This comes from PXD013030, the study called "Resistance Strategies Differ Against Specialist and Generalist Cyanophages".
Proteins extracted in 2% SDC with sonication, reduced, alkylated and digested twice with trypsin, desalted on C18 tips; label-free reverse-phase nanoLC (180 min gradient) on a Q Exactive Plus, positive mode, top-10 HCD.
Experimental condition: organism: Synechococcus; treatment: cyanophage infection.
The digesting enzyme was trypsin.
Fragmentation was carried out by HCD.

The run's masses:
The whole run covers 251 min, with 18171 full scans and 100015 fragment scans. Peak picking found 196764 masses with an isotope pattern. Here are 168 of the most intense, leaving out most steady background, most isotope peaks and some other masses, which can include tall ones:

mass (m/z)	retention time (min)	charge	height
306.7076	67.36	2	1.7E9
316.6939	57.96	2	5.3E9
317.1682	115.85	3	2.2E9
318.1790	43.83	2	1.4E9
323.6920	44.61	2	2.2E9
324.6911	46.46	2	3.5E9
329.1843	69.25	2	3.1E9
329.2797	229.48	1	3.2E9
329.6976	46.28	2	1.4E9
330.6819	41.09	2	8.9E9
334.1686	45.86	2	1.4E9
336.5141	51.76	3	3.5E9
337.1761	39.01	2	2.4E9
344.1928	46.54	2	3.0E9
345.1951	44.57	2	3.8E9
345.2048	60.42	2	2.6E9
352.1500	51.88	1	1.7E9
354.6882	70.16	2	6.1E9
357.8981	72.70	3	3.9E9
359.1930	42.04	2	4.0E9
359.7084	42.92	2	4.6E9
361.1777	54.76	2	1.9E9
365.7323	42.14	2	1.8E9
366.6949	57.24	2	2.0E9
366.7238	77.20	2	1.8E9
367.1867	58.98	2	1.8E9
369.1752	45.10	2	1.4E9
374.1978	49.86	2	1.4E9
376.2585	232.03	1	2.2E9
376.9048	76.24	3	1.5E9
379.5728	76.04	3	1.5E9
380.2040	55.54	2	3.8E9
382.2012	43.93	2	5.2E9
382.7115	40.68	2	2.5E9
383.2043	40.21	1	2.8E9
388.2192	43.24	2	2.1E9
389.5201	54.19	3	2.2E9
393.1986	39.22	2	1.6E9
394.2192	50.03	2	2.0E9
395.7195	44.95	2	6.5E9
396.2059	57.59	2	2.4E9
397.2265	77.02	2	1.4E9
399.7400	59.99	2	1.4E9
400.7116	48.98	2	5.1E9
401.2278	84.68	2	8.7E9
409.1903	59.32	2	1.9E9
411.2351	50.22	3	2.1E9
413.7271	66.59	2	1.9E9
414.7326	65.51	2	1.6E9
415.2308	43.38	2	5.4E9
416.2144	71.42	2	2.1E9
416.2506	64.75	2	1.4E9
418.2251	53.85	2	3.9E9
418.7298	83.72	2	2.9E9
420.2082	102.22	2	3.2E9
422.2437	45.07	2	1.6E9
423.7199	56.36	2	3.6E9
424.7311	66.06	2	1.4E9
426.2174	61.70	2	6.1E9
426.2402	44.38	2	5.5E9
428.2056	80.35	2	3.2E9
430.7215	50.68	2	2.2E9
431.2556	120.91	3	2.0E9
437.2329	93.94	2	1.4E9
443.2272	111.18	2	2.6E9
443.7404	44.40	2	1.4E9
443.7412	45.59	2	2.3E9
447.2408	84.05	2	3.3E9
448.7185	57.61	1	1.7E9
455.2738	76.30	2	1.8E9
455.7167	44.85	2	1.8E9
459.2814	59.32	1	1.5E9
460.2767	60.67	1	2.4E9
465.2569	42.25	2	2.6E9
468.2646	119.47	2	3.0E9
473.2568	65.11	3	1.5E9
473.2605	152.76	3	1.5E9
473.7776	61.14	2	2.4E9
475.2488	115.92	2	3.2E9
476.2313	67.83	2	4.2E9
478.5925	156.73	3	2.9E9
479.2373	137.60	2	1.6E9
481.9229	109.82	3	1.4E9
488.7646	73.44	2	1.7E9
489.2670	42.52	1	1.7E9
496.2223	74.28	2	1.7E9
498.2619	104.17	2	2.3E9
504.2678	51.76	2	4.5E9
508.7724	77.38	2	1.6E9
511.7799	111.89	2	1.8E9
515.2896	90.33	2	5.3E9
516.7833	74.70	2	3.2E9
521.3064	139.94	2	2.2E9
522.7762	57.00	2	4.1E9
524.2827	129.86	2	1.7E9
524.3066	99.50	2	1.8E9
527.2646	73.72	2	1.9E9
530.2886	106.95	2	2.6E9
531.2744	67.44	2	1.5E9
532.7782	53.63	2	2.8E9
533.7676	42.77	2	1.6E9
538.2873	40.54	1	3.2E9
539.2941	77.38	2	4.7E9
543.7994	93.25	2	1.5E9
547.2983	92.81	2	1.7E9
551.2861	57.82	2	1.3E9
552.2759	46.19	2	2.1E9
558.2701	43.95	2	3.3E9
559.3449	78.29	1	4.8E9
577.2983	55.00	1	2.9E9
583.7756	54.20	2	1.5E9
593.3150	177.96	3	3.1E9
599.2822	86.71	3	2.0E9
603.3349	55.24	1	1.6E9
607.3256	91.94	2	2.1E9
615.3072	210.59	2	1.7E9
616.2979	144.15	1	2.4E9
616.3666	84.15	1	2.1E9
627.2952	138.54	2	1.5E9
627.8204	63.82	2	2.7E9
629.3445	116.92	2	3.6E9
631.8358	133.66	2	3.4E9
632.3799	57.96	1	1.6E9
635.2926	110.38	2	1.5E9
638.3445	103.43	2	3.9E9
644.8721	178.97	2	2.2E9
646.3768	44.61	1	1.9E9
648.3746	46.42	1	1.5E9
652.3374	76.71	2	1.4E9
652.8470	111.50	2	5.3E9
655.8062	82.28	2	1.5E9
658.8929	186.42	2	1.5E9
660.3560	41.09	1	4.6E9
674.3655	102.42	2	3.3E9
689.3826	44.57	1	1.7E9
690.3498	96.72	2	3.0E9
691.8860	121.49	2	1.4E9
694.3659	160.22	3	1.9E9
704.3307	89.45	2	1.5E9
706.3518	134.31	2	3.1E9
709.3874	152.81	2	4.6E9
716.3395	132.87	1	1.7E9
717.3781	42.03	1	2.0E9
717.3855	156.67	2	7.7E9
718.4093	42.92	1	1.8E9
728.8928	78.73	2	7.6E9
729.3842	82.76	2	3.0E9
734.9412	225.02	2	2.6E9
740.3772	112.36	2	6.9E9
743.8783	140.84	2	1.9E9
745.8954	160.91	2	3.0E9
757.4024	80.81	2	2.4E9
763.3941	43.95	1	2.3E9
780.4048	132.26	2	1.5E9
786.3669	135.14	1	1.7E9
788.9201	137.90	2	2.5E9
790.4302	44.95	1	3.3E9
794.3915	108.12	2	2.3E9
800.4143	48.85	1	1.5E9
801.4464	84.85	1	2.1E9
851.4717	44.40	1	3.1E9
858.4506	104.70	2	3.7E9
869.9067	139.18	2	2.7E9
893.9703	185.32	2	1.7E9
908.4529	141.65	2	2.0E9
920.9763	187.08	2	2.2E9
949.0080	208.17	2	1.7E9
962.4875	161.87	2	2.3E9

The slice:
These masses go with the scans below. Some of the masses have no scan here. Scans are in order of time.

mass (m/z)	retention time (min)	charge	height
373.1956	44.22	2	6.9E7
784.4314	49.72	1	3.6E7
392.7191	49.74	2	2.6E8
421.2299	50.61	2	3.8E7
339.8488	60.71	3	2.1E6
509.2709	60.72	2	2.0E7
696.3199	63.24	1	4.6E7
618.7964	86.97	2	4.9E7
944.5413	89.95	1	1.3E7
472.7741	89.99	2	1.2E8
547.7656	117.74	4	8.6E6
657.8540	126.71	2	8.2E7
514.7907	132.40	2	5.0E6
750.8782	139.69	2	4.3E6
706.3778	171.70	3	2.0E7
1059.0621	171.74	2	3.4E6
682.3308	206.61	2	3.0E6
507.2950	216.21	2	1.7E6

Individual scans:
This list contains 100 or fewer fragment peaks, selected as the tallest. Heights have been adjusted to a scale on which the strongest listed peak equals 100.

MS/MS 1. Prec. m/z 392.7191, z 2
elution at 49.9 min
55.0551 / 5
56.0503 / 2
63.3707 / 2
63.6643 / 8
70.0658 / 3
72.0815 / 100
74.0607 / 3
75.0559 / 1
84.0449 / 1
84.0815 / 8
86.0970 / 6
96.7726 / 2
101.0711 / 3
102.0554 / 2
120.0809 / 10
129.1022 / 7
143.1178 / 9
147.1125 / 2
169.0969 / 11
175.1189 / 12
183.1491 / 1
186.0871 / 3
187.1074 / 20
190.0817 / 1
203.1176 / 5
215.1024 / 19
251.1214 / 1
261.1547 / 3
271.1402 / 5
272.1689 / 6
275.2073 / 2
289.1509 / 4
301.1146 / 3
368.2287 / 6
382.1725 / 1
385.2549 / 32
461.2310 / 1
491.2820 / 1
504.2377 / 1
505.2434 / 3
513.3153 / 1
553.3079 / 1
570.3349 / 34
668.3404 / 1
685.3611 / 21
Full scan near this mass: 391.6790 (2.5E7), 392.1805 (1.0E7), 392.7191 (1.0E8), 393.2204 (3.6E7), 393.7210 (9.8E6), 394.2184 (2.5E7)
Identified fragments: 175.1189 -> y_1+, 385.2549 -> y_3+, 513.3153 -> y_4+, 570.3349 -> y_5+, 685.3611 -> y_6+, 215.1024 -> b_2+, 368.2287 -> y_3-NH3+, 553.3079 -> y_5-NH3+, 668.3404 -> y_6-NH3+, 382.1725 -> b_4-H2O+, 187.1074 -> a_2+, 186.0871 -> int. GQ, 301.1146 -> int. DGQ, 70.0658 -> immonium P, 72.0815 -> immonium V, 84.0449 -> immonium Q-NH3, 86.0970 -> immonium L/I, 101.0711 -> immonium Q
Shortlist:
1. VDGQPLR (99%)

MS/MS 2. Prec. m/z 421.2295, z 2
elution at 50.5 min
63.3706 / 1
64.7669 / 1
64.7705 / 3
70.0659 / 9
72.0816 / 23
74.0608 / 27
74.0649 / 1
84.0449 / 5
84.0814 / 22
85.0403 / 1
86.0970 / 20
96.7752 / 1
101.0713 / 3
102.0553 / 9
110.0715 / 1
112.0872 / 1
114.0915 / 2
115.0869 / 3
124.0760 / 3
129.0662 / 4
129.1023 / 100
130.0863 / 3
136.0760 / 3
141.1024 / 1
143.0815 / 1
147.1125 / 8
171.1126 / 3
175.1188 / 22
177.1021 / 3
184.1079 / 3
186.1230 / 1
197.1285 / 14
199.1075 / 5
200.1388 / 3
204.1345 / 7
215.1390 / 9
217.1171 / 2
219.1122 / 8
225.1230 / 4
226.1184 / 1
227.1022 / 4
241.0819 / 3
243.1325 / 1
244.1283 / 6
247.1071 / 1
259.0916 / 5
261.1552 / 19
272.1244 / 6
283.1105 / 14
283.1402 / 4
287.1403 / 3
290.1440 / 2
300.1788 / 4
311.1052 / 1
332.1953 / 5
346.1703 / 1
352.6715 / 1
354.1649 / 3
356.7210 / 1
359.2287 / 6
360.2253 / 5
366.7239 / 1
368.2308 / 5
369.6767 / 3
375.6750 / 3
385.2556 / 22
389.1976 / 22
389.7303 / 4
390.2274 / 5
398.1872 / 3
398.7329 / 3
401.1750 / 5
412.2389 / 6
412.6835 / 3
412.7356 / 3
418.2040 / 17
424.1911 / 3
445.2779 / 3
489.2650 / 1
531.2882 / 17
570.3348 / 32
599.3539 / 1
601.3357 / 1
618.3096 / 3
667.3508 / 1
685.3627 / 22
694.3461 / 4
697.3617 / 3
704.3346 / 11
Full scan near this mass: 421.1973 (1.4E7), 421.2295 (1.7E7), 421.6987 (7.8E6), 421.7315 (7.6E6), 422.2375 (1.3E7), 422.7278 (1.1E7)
Compared with scan 1, this peptide measures about 57.02 Da heavier. Shared peaks include scan 1's y_1+, y_3+, y_5+ and y_6+. Moved by the same mass: scan 1's b_2+ to 272.1244.
Identified fragments: 175.1188 -> y_1+, 385.2556 -> y_3+, 570.3348 -> y_5+, 685.3627 -> y_6+, 272.1244 -> b_2+, 368.2308 -> y_3-NH3+, 129.1023 -> a_1+, 244.1283 -> a_2+, 226.1184 -> int. QP, 283.1402 -> int. GQP, 70.0659 -> immonium P, 72.0816 -> immonium V, 84.0449 -> immonium Q-NH3, 86.0970 -> immonium L/I, 101.0713 -> immonium Q, 112.0872 -> immonium R-NH3
Shortlist:
1. (+57.02)-VDGQPLR (80%)

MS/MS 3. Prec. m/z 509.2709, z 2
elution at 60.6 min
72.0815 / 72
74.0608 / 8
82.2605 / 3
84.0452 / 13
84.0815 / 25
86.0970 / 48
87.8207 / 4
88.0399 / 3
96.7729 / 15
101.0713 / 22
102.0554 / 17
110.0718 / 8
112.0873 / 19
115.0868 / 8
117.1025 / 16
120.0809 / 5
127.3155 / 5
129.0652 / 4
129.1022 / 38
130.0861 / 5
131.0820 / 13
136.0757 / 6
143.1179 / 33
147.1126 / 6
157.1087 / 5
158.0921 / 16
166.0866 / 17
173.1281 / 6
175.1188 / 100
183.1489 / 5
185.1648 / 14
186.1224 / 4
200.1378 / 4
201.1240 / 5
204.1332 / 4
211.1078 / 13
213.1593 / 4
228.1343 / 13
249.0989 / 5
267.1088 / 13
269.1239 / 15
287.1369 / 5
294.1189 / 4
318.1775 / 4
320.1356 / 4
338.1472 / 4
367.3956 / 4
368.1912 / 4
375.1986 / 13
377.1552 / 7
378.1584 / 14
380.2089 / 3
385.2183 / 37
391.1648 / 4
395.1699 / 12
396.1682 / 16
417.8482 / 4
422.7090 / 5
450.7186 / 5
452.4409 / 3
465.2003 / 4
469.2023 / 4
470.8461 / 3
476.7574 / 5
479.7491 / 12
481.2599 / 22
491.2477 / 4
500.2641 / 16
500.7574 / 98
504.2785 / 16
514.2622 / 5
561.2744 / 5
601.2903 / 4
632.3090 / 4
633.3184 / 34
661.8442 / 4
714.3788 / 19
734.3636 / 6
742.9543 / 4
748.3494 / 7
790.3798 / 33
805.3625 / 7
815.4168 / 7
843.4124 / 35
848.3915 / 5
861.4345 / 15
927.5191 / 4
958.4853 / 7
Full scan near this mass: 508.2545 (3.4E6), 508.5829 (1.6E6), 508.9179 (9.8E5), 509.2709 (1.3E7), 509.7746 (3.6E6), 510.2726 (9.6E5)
Identified fragments: 175.1188 -> y_1+, 504.2785 -> y_4+, 633.3184 -> y_5+, 748.3494 -> y_6+, 861.4345 -> y_7+, 385.2183 -> b_3+, 514.2622 -> b_4+, 601.2903 -> b_5+, 714.3788 -> b_6+, 843.4124 -> b_7+, 157.1087 -> y_1-H2O+, 158.0921 -> y_1-NH3+, 287.1369 -> y_2-NH3+, 422.7090 -> y_7-NH3++, 368.1912 -> b_3-NH3+, 500.2641 -> prec-H2O++, 500.7574 -> prec-NH3++, 84.0452 -> immonium E-H2O, 86.0970 -> immonium L/I, 88.0399 -> immonium D, 102.0554 -> immonium E, 112.0873 -> immonium R-NH3
Shortlist:
1. RLDESLER (99%)

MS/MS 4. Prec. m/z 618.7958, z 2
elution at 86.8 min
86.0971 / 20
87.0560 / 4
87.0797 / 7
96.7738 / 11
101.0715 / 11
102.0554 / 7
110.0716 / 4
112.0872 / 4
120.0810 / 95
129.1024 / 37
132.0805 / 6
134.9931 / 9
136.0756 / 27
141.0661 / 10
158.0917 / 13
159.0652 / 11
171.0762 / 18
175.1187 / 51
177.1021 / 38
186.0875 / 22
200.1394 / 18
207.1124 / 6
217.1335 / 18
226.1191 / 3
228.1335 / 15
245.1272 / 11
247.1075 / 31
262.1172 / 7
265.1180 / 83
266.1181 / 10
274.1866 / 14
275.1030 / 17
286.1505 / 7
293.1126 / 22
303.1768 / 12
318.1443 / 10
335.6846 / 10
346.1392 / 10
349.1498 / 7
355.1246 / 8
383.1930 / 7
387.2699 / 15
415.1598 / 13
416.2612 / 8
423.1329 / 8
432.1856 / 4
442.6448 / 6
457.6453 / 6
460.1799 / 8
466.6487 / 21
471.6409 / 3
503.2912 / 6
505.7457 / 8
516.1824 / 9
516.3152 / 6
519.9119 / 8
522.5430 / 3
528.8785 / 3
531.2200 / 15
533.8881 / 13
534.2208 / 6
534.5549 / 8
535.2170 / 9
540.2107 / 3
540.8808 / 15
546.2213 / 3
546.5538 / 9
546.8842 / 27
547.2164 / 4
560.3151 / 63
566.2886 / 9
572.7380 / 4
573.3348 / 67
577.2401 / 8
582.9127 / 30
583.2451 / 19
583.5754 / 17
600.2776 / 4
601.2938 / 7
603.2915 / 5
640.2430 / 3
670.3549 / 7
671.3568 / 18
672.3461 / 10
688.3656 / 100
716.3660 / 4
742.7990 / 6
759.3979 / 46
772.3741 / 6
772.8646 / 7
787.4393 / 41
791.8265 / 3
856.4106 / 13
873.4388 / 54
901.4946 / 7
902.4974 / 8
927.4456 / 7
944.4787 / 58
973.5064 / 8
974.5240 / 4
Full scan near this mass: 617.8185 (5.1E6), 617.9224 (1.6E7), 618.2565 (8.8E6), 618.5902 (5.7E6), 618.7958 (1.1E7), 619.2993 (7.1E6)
Identified fragments: 175.1187 -> y_1+, 274.1866 -> y_2+, 387.2699 -> y_3+, 516.3152 -> y_4+, 573.3348 -> y_5+, 688.3656 -> y_6+, 759.3979 -> y_7+, 873.4388 -> y_8+, 944.4787 -> y_9+, 293.1126 -> b_2+, 158.0917 -> y_1-NH3+, 670.3549 -> y_6-H2O+, 856.4106 -> y_8-NH3+, 927.4456 -> y_9-NH3+, 275.1030 -> b_2-H2O+, 346.1392 -> b_3-H2O+, 460.1799 -> b_4-H2O+, 531.2200 -> b_5-H2O+, 102.0554 -> a_1+, 265.1180 -> a_2+, 186.0875 -> int. AN, 349.1498 -> int. YAN, 86.0971 -> immonium L/I, 87.0560 -> immonium N, 112.0872 -> immonium R-NH3, 136.0756 -> immonium Y
Shortlist:
1. EYANADGELVR (99%)

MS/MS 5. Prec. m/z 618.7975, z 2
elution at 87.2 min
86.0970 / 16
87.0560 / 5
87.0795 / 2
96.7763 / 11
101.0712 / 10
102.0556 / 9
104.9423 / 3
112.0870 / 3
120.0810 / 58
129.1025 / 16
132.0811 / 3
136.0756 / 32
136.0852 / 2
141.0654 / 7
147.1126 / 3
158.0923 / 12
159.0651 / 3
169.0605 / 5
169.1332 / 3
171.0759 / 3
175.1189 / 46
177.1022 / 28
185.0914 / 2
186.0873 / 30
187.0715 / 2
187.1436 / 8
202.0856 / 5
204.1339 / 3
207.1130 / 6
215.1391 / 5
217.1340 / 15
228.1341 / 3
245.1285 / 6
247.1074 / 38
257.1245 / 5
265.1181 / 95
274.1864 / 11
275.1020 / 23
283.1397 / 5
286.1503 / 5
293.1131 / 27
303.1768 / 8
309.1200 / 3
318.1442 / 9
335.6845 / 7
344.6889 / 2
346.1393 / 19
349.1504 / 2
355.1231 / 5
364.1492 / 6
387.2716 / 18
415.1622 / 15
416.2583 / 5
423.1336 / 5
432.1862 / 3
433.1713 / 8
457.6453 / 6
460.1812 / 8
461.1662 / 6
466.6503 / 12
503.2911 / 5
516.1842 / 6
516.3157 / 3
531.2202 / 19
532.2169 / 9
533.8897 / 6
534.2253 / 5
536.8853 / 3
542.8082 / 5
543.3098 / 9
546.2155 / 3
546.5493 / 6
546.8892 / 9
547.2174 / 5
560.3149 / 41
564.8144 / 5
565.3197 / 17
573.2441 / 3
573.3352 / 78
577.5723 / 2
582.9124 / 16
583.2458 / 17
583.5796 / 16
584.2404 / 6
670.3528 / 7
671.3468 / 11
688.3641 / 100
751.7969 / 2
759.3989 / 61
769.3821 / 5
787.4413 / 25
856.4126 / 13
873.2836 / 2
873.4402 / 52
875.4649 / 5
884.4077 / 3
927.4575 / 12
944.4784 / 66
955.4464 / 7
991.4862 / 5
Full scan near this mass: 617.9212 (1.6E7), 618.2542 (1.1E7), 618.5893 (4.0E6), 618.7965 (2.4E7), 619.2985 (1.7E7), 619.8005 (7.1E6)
Same precursor as scan 4 and at about the same time. Shared peaks include scan 4's y_2+, y_3+, y_4+, y_5+, y_6+, y_7+, y_8+ and y_9+.
Identified fragments: 175.1189 -> y_1+, 274.1864 -> y_2+, 387.2716 -> y_3+, 516.3157 -> y_4+, 573.3352 -> y_5+, 688.3641 -> y_6+, 344.6889 -> y_6++, 759.3989 -> y_7+, 873.4402 -> y_8+, 944.4784 -> y_9+, 293.1131 -> b_2+, 364.1492 -> b_3+, 158.0923 -> y_1-NH3+, 670.3528 -> y_6-H2O+, 856.4126 -> y_8-NH3+, 927.4575 -> y_9-NH3+, 275.1020 -> b_2-H2O+, 346.1393 -> b_3-H2O+, 460.1812 -> b_4-H2O+, 461.1662 -> b_4-NH3+, 531.2202 -> b_5-H2O+, 102.0556 -> a_1+, 265.1181 -> a_2+, 186.0873 -> int. AN, 187.0715 -> int. AD, 257.1245 -> int. ANA, 349.1504 -> int. YAN, 86.0970 -> immonium L/I, 87.0560 -> immonium N, 112.0870 -> immonium R-NH3, 136.0756 -> immonium Y
Shortlist:
1. EYANADGELVR (99%)

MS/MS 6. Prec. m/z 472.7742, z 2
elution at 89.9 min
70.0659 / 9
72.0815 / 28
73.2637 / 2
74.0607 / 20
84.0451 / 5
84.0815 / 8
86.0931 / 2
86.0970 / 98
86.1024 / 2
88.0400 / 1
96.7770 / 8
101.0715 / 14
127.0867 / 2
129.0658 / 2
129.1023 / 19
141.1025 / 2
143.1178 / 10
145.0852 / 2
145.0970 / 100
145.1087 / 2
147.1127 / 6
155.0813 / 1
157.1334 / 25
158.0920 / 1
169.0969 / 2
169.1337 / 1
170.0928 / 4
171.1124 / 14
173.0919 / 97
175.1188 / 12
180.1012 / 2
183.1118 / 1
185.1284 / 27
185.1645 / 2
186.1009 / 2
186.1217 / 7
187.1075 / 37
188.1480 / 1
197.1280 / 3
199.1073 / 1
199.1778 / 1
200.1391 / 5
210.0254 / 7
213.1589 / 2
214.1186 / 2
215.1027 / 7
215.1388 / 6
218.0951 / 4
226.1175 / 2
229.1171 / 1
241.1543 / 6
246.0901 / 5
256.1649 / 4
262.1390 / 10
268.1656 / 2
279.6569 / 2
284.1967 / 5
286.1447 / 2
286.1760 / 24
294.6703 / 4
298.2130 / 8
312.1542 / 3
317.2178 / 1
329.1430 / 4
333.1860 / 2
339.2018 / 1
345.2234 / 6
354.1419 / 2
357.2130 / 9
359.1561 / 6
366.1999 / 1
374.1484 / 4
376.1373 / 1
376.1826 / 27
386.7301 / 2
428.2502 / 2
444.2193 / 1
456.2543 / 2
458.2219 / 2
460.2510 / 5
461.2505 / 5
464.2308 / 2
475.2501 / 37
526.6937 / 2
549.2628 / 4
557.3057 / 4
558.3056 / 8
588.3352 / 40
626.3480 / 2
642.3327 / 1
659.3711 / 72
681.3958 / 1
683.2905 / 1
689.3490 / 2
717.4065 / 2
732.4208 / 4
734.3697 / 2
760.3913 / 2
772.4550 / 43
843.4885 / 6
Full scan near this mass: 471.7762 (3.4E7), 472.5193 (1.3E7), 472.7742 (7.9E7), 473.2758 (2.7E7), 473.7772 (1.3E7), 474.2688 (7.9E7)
Identified fragments: 147.1127 -> y_1+, 262.1390 -> y_2+, 376.1826 -> y_3+, 475.2501 -> y_4+, 588.3352 -> y_5+, 294.6703 -> y_5++, 659.3711 -> y_6+, 772.4550 -> y_7+, 386.7301 -> y_7++, 843.4885 -> y_8+, 173.0919 -> b_2+, 286.1760 -> b_3+, 357.2130 -> b_4+, 129.1023 -> y_1-H2O+, 359.1561 -> y_3-NH3+, 458.2219 -> y_4-NH3+, 155.0813 -> b_2-H2O+, 268.1656 -> b_3-H2O+, 339.2018 -> b_4-H2O+, 74.0607 -> a_1+, 145.0970 -> a_2+, 157.1334 -> int. AL-CO, 185.1284 -> int. AL, 185.1645 -> int. IV-CO, 186.1217 -> int. VN-CO, 213.1589 -> int. IV, 214.1186 -> int. VN, 256.1649 -> int. ALA, 284.1967 -> int. AIV, 298.2130 -> int. LAI, 329.1430 -> int. VND, 72.0815 -> immonium V, 84.0815 -> immonium K-NH3, 86.0970 -> immonium L/I, 88.0400 -> immonium D
Shortlist:
1. TALAIVNDK (99%)

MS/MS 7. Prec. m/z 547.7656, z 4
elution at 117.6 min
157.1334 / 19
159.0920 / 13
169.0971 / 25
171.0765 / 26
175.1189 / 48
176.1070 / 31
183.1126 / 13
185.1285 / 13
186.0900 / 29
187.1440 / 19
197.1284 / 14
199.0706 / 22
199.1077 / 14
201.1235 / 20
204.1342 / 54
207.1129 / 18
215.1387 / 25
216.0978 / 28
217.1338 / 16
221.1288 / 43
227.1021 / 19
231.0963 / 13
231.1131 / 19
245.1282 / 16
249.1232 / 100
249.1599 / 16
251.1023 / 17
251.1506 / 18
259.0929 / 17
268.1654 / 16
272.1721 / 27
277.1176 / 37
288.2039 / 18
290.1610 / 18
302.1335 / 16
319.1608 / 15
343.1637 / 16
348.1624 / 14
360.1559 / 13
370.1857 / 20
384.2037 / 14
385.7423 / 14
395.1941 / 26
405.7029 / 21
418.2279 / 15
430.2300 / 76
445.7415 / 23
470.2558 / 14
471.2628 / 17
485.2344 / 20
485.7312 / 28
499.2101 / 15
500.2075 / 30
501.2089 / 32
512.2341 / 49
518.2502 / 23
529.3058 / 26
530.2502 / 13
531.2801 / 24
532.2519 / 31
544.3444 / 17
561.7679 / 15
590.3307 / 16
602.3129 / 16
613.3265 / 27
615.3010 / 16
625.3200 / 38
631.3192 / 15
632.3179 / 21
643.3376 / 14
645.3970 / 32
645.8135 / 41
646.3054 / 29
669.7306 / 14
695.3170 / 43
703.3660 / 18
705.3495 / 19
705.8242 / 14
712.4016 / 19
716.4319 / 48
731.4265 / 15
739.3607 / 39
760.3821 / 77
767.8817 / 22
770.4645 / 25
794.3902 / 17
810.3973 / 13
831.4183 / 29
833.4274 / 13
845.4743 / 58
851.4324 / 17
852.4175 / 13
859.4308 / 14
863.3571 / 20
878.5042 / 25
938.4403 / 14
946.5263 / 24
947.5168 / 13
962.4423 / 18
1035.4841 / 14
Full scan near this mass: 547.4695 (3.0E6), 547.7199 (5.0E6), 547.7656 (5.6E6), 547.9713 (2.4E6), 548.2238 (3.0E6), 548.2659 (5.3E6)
Identified fragments: 395.1941 -> y_3+, 532.2519 -> y_4+, 695.3170 -> y_5+, 348.1624 -> y_5++, 794.3902 -> y_6+, 938.4403 -> y_8+, 1035.4841 -> y_9+, 518.2502 -> y_9++, 561.7679 -> y_10++, 645.8135 -> y_12++, 277.1176 -> b_2+, 631.3192 -> y_5-CH4SO+, 705.8242 -> y_13-NH3++, 249.1232 -> a_2+
Shortlist:
1. FEEEILHPASPGSVYHM(+15.99)TK (99%)

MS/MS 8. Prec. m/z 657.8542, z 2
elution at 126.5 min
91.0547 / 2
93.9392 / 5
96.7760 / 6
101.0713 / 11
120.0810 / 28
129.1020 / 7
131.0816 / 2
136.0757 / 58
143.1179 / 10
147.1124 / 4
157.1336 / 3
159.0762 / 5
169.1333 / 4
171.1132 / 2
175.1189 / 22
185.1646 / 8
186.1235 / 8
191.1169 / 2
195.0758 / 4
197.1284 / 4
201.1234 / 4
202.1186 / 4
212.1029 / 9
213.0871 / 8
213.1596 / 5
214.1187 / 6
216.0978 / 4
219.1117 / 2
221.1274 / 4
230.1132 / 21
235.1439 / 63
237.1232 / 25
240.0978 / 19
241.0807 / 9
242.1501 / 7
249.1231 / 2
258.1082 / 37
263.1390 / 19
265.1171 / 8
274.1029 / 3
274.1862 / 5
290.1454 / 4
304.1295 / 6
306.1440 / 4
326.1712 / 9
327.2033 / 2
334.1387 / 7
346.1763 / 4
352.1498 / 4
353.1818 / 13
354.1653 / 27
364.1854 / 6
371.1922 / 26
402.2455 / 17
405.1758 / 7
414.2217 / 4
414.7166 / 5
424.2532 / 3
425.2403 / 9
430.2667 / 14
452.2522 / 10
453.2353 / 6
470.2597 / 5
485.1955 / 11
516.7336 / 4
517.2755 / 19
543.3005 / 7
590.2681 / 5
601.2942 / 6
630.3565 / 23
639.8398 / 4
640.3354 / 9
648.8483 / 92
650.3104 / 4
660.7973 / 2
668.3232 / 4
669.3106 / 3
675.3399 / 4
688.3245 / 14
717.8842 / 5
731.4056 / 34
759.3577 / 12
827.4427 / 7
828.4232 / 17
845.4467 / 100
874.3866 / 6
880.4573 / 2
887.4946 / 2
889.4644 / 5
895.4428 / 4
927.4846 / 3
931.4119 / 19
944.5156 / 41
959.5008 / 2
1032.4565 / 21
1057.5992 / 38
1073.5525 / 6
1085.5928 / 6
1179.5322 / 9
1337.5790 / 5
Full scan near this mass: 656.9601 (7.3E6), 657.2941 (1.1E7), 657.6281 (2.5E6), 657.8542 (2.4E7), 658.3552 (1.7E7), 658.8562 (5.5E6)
Identified fragments: 175.1189 -> y_1+, 274.1862 -> y_2+, 402.2455 -> y_3+, 517.2755 -> y_4+, 630.3565 -> y_5+, 731.4056 -> y_6+, 845.4467 -> y_7+, 944.5156 -> y_8+, 1057.5992 -> y_9+, 258.1082 -> b_2+, 371.1922 -> b_3+, 470.2597 -> b_4+, 827.4427 -> y_7-H2O+, 828.4232 -> y_7-NH3+, 414.2217 -> y_7-H2O++, 414.7166 -> y_7-NH3++, 927.4846 -> y_8-NH3+, 240.0978 -> b_2-H2O+, 241.0807 -> b_2-NH3+, 353.1818 -> b_3-H2O+, 354.1653 -> b_3-NH3+, 452.2522 -> b_4-H2O+, 453.2353 -> b_4-NH3+, 668.3232 -> b_6-NH3+, 895.4428 -> b_8-H2O+, 101.0713 -> a_1+, 230.1132 -> a_2+, 648.8483 -> prec-H2O++, 185.1646 -> int. LV-CO, 186.1235 -> int. VN-CO, 213.1596 -> int. LV, 214.1187 -> int. VN, 216.0978 -> int. NT, 327.2033 -> int. LVN
Shortlist:
1. QELVNTLDQVR (99%)

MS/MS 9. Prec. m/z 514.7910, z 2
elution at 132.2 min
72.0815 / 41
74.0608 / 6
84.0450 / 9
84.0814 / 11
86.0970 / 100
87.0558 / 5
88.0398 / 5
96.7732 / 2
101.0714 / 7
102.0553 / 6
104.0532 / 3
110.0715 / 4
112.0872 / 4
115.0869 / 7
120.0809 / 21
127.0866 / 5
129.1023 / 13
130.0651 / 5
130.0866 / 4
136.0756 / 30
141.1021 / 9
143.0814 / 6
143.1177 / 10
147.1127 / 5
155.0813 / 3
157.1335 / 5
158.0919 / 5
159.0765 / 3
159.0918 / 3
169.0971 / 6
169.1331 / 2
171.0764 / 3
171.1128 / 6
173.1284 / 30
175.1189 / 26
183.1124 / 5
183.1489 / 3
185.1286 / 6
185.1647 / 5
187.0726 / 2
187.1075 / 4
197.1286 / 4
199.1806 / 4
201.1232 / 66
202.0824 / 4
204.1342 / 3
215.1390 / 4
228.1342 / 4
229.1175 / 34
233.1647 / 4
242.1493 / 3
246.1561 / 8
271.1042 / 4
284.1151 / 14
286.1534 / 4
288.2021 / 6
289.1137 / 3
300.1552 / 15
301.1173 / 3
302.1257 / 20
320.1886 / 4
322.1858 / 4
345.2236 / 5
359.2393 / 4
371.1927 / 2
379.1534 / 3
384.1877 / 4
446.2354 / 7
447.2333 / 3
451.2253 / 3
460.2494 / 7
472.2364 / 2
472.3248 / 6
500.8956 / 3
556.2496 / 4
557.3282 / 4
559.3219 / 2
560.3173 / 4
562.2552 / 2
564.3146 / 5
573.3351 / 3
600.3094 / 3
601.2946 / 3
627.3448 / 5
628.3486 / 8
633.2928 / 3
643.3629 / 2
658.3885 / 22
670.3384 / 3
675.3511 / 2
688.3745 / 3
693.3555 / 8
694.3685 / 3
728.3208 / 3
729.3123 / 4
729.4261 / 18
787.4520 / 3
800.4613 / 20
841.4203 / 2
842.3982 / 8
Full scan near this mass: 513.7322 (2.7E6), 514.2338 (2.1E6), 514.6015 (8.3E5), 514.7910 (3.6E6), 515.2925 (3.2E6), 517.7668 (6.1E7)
Identified fragments: 175.1189 -> y_1+, 288.2021 -> y_2+, 359.2393 -> y_3+, 472.3248 -> y_4+, 658.3885 -> y_6+, 729.4261 -> y_7+, 800.4613 -> y_8+, 229.1175 -> b_2+, 300.1552 -> b_3+, 371.1927 -> b_4+, 670.3384 -> b_7+, 158.0919 -> y_1-NH3+, 88.0398 -> a_1+, 201.1232 -> a_2+, 84.0450 -> immonium E-H2O, 86.0970 -> immonium L/I, 102.0553 -> immonium E, 112.0872 -> immonium R-NH3
Shortlist:
1. DLAAGELALR (99%)

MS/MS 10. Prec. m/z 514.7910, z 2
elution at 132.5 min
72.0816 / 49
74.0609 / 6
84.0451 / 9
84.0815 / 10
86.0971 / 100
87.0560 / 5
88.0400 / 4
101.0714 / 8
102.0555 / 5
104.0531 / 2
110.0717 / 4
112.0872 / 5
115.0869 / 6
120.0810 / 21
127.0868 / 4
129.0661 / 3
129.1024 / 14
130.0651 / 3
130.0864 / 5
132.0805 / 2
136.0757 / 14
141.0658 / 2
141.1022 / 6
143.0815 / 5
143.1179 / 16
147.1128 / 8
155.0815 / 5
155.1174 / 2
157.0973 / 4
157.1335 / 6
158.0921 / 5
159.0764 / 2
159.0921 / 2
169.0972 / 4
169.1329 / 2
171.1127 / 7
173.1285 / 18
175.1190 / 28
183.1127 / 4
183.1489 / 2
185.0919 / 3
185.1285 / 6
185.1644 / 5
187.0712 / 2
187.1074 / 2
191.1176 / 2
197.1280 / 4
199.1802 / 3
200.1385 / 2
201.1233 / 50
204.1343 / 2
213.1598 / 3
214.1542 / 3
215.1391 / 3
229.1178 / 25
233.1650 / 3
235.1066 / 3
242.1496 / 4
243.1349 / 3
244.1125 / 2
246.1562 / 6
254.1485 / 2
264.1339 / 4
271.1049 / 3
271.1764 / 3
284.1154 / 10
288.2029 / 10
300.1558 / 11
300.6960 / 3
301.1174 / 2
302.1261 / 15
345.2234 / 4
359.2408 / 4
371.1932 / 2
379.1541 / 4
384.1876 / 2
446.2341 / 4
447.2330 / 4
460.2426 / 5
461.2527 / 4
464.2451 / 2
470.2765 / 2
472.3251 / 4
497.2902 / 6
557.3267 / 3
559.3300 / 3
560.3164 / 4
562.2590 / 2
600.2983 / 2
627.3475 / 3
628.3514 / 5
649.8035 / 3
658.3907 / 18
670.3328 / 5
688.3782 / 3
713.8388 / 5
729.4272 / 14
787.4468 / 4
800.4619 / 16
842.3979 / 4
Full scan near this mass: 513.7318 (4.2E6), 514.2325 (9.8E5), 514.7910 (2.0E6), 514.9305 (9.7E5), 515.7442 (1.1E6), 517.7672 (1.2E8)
Same precursor as scan 9 and at about the same time. The peaks in common include scan 9's b_4+, y_1+, y_2+, y_3+, y_4+, y_6+, y_7+ and y_8+.
Identified fragments: 175.1190 -> y_1+, 288.2029 -> y_2+, 359.2408 -> y_3+, 472.3251 -> y_4+, 658.3907 -> y_6+, 729.4272 -> y_7+, 800.4619 -> y_8+, 229.1178 -> b_2+, 300.1558 -> b_3+, 371.1932 -> b_4+, 158.0921 -> y_1-NH3+, 271.1764 -> y_2-NH3+, 88.0400 -> a_1+, 201.1233 -> a_2+, 101.0714 -> int. AG-CO, 115.0869 -> int. AA-CO, 129.0661 -> int. AG, 143.0815 -> int. AA, 157.1335 -> int. LA-CO, 159.0764 -> int. GE-CO, 185.1285 -> int. LA, 187.0712 -> int. GE, 215.1391 -> int. EL-CO, 243.1349 -> int. EL, 84.0451 -> immonium E-H2O, 86.0971 -> immonium L/I, 102.0555 -> immonium E, 112.0872 -> immonium R-NH3
Shortlist:
1. DLAAGELALR (99%)

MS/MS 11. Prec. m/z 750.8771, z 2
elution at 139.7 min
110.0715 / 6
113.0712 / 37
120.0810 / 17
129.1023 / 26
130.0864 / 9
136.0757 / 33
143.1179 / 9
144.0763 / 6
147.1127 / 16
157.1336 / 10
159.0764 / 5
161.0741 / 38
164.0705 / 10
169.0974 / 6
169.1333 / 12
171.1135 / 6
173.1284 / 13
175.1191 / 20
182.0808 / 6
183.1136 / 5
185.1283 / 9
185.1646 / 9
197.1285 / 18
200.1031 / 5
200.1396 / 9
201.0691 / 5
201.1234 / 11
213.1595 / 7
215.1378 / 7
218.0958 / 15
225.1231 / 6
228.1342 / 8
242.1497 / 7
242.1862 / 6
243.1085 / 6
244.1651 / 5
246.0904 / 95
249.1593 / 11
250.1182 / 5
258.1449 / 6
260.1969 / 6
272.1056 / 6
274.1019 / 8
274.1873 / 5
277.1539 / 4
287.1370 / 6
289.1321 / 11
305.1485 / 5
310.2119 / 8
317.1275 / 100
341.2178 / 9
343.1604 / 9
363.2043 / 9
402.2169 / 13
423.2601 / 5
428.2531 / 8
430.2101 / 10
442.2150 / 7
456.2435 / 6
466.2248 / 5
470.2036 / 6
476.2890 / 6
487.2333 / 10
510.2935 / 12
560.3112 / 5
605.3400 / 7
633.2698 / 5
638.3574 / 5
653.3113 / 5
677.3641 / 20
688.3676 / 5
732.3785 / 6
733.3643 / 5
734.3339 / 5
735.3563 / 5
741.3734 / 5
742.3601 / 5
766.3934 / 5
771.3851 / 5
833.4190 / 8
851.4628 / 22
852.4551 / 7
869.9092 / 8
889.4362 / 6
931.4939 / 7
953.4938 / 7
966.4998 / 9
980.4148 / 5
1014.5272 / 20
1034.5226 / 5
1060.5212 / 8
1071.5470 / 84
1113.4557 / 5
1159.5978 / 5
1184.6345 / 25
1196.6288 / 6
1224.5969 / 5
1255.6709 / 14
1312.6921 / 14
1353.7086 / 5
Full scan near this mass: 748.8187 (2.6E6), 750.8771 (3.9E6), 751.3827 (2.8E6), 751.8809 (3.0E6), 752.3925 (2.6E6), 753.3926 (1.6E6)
Identified fragments: 147.1127 -> y_1+, 260.1969 -> y_2+, 423.2601 -> y_3+, 510.2935 -> y_4+, 638.3574 -> y_5+, 851.4628 -> y_7+, 1014.5272 -> y_8+, 1071.5470 -> y_9+, 1184.6345 -> y_10+, 1255.6709 -> y_11+, 1312.6921 -> y_12+, 246.0904 -> b_2+, 317.1275 -> b_3+, 430.2101 -> b_4+, 487.2333 -> b_5+, 129.1023 -> y_1-H2O+, 130.0864 -> y_1-NH3+, 242.1862 -> y_2-H2O+, 161.0741 -> a_1+, 218.0958 -> a_2+, 289.1321 -> a_3+, 402.2169 -> a_4+, 742.3601 -> prec-NH3++, 143.1179 -> int. IG-CO, 157.1336 -> int. AI-CO, 171.1135 -> int. IG, 185.1283 -> int. AI, 242.1497 -> int. GAI, 243.1085 -> int. NQ, 249.1593 -> int. YI-CO, 277.1539 -> int. YI, 136.0757 -> immonium Y
Shortlist:
1. (+57.02)-MGAIGYVNQSYIK (75%)
2. M(+57.02)GAIGYVNQSYIK (15%)

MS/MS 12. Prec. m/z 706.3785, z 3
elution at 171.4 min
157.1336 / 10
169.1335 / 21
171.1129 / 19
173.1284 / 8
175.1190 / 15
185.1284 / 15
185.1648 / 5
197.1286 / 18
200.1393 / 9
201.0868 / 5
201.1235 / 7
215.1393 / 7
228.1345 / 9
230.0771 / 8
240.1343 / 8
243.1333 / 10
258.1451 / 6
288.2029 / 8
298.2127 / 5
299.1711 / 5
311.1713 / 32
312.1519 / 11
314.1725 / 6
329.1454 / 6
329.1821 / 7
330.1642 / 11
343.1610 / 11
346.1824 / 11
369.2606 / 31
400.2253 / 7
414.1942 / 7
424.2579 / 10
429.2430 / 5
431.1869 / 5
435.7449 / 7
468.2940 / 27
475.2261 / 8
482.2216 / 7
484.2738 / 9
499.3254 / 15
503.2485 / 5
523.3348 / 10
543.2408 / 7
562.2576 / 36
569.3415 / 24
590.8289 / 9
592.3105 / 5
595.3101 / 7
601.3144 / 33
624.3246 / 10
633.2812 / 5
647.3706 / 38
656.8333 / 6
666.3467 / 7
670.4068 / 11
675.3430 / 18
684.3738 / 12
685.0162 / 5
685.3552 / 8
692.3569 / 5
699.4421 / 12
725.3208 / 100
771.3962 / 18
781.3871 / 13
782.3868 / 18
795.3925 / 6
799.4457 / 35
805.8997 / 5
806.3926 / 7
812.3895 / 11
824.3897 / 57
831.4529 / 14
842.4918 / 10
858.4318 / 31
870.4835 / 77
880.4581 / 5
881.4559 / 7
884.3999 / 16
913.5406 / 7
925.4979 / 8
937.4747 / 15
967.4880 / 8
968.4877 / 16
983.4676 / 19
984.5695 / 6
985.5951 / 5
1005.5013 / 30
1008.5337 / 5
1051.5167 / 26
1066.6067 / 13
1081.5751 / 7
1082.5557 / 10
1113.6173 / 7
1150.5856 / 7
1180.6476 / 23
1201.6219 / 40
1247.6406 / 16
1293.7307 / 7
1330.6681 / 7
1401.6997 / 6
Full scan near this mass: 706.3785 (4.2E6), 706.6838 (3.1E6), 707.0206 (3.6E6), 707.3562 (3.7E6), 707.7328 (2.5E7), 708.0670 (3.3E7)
Identified fragments: 175.1190 -> y_1+, 346.1824 -> y_3+, 475.2261 -> y_4+, 562.2576 -> y_5+, 725.3208 -> y_6+, 824.3897 -> y_7+, 937.4747 -> y_8+, 1051.5167 -> y_9+, 1150.5856 -> y_10+, 1247.6406 -> y_11+, 624.3246 -> y_11++, 369.2606 -> b_3+, 523.3348 -> b_5+, 670.4068 -> b_6+, 799.4457 -> b_7+, 400.2253 -> b_7++, 870.4835 -> b_8+, 435.7449 -> b_8++, 484.2738 -> b_9++, 1066.6067 -> b_10+, 1180.6476 -> b_11+, 590.8289 -> b_11++, 1293.7307 -> b_12+, 647.3706 -> b_12++, 842.4918 -> a_8+, 169.1335 -> int. VP-CO, 197.1286 -> int. VP, 200.1393 -> int. NL-CO, 201.0868 -> int. EA, 228.1345 -> int. NL, 311.1713 -> int. PVN, 424.2579 -> int. PVNL
Shortlist:
1. RLVPGFEAPVNLVYSEGNR (99%)

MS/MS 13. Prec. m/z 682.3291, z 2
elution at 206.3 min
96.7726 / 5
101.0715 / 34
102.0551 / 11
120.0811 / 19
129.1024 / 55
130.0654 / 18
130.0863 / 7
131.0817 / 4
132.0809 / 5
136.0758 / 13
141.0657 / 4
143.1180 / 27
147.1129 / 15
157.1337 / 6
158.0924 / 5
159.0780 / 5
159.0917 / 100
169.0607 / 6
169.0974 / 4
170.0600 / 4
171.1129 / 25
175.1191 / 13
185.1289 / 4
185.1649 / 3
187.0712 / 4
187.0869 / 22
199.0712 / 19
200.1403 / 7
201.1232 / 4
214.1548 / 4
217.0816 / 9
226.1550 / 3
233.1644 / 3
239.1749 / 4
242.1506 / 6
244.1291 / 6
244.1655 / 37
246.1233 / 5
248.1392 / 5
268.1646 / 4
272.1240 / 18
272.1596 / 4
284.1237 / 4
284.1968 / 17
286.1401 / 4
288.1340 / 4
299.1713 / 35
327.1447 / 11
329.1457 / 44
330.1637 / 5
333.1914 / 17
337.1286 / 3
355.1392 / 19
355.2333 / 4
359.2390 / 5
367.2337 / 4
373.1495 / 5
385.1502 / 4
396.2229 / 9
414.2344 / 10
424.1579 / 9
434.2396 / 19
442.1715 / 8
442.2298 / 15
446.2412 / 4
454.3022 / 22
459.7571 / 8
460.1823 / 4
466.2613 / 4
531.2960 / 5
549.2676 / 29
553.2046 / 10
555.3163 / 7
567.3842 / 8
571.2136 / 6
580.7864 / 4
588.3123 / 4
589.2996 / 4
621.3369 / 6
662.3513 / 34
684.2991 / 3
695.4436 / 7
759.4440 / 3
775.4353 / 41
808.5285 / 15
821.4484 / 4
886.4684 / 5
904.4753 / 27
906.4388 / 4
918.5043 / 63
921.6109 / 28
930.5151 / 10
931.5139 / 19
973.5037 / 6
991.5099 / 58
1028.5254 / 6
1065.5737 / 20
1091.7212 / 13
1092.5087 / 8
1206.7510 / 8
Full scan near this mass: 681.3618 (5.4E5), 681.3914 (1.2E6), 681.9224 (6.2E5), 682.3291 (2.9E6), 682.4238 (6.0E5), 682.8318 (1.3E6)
Identified fragments: 147.1129 -> y_1+, 333.1914 -> y_2+, 434.2396 -> y_3+, 549.2676 -> y_4+, 662.3513 -> y_5+, 775.4353 -> y_6+, 904.4753 -> y_7+, 991.5099 -> y_8+, 589.2996 -> y_9++, 187.0712 -> b_2+, 373.1495 -> b_3+, 460.1823 -> b_4+, 129.1024 -> y_1-H2O+, 130.0863 -> y_1-NH3+, 886.4684 -> y_7-H2O+, 973.5037 -> y_8-H2O+, 580.7864 -> y_9-NH3++, 169.0607 -> b_2-H2O+, 355.1392 -> b_3-H2O+, 442.1715 -> b_4-H2O+, 571.2136 -> b_5-H2O+, 684.2991 -> b_6-H2O+, 102.0551 -> a_1+, 159.0780 -> a_2+, 330.1637 -> int. SEL, 159.0917 -> immonium W
Shortlist:
1. EGWSELLDTWK (99%)

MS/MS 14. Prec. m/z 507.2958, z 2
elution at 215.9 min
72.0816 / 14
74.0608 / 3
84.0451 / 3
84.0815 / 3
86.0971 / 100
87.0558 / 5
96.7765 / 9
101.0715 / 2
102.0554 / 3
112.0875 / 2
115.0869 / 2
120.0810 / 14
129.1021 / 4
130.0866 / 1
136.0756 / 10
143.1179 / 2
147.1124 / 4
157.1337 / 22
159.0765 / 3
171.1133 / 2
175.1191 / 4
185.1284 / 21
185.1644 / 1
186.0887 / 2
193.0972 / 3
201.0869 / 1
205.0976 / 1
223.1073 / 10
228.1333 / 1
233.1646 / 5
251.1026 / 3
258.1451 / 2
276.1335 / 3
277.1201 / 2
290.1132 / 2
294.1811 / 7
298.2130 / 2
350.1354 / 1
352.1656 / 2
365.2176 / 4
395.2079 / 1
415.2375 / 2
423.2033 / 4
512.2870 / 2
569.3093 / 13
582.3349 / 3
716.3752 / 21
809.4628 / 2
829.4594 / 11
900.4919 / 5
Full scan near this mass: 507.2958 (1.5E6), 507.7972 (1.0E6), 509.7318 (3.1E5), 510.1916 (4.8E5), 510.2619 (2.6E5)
Identified fragments: 147.1124 -> y_1+, 294.1811 -> y_2+, 365.2176 -> y_3+, 512.2870 -> y_4+, 569.3093 -> y_5+, 716.3752 -> y_6+, 829.4594 -> y_7+, 415.2375 -> y_7++, 900.4919 -> y_8+, 185.1284 -> b_2+, 298.2130 -> b_3+, 129.1021 -> y_1-H2O+, 130.0866 -> y_1-NH3+, 157.1337 -> a_2+, 205.0976 -> int. FG, 276.1335 -> int. GFA, 352.1656 -> int. FGF, 423.2033 -> int. FGFA, 84.0815 -> immonium K-NH3, 86.0971 -> immonium L/I, 120.0810 -> immonium F
Shortlist:
1. LAIFGFAFK (99%)

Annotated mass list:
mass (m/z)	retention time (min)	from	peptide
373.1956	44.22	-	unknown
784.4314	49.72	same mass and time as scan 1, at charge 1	VDGQPLR
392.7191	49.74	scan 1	VDGQPLR
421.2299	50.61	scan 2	(+57.02)-VDGQPLR (uncertain)
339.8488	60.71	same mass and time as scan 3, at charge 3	RLDESLER
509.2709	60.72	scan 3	RLDESLER
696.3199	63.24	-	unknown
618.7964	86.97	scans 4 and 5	EYANADGELVR
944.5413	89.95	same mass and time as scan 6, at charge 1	TALAIVNDK
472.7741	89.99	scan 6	TALAIVNDK
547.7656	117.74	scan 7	FEEEILHPASPGSVYHM(+15.99)TK
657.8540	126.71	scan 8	QELVNTLDQVR
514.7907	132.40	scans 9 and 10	DLAAGELALR
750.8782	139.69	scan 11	(+57.02)-MGAIGYVNQSYIK (site uncertain)
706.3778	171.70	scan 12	RLVPGFEAPVNLVYSEGNR
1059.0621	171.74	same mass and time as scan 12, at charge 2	RLVPGFEAPVNLVYSEGNR
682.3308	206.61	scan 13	EGWSELLDTWK
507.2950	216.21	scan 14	LAIFGFAFK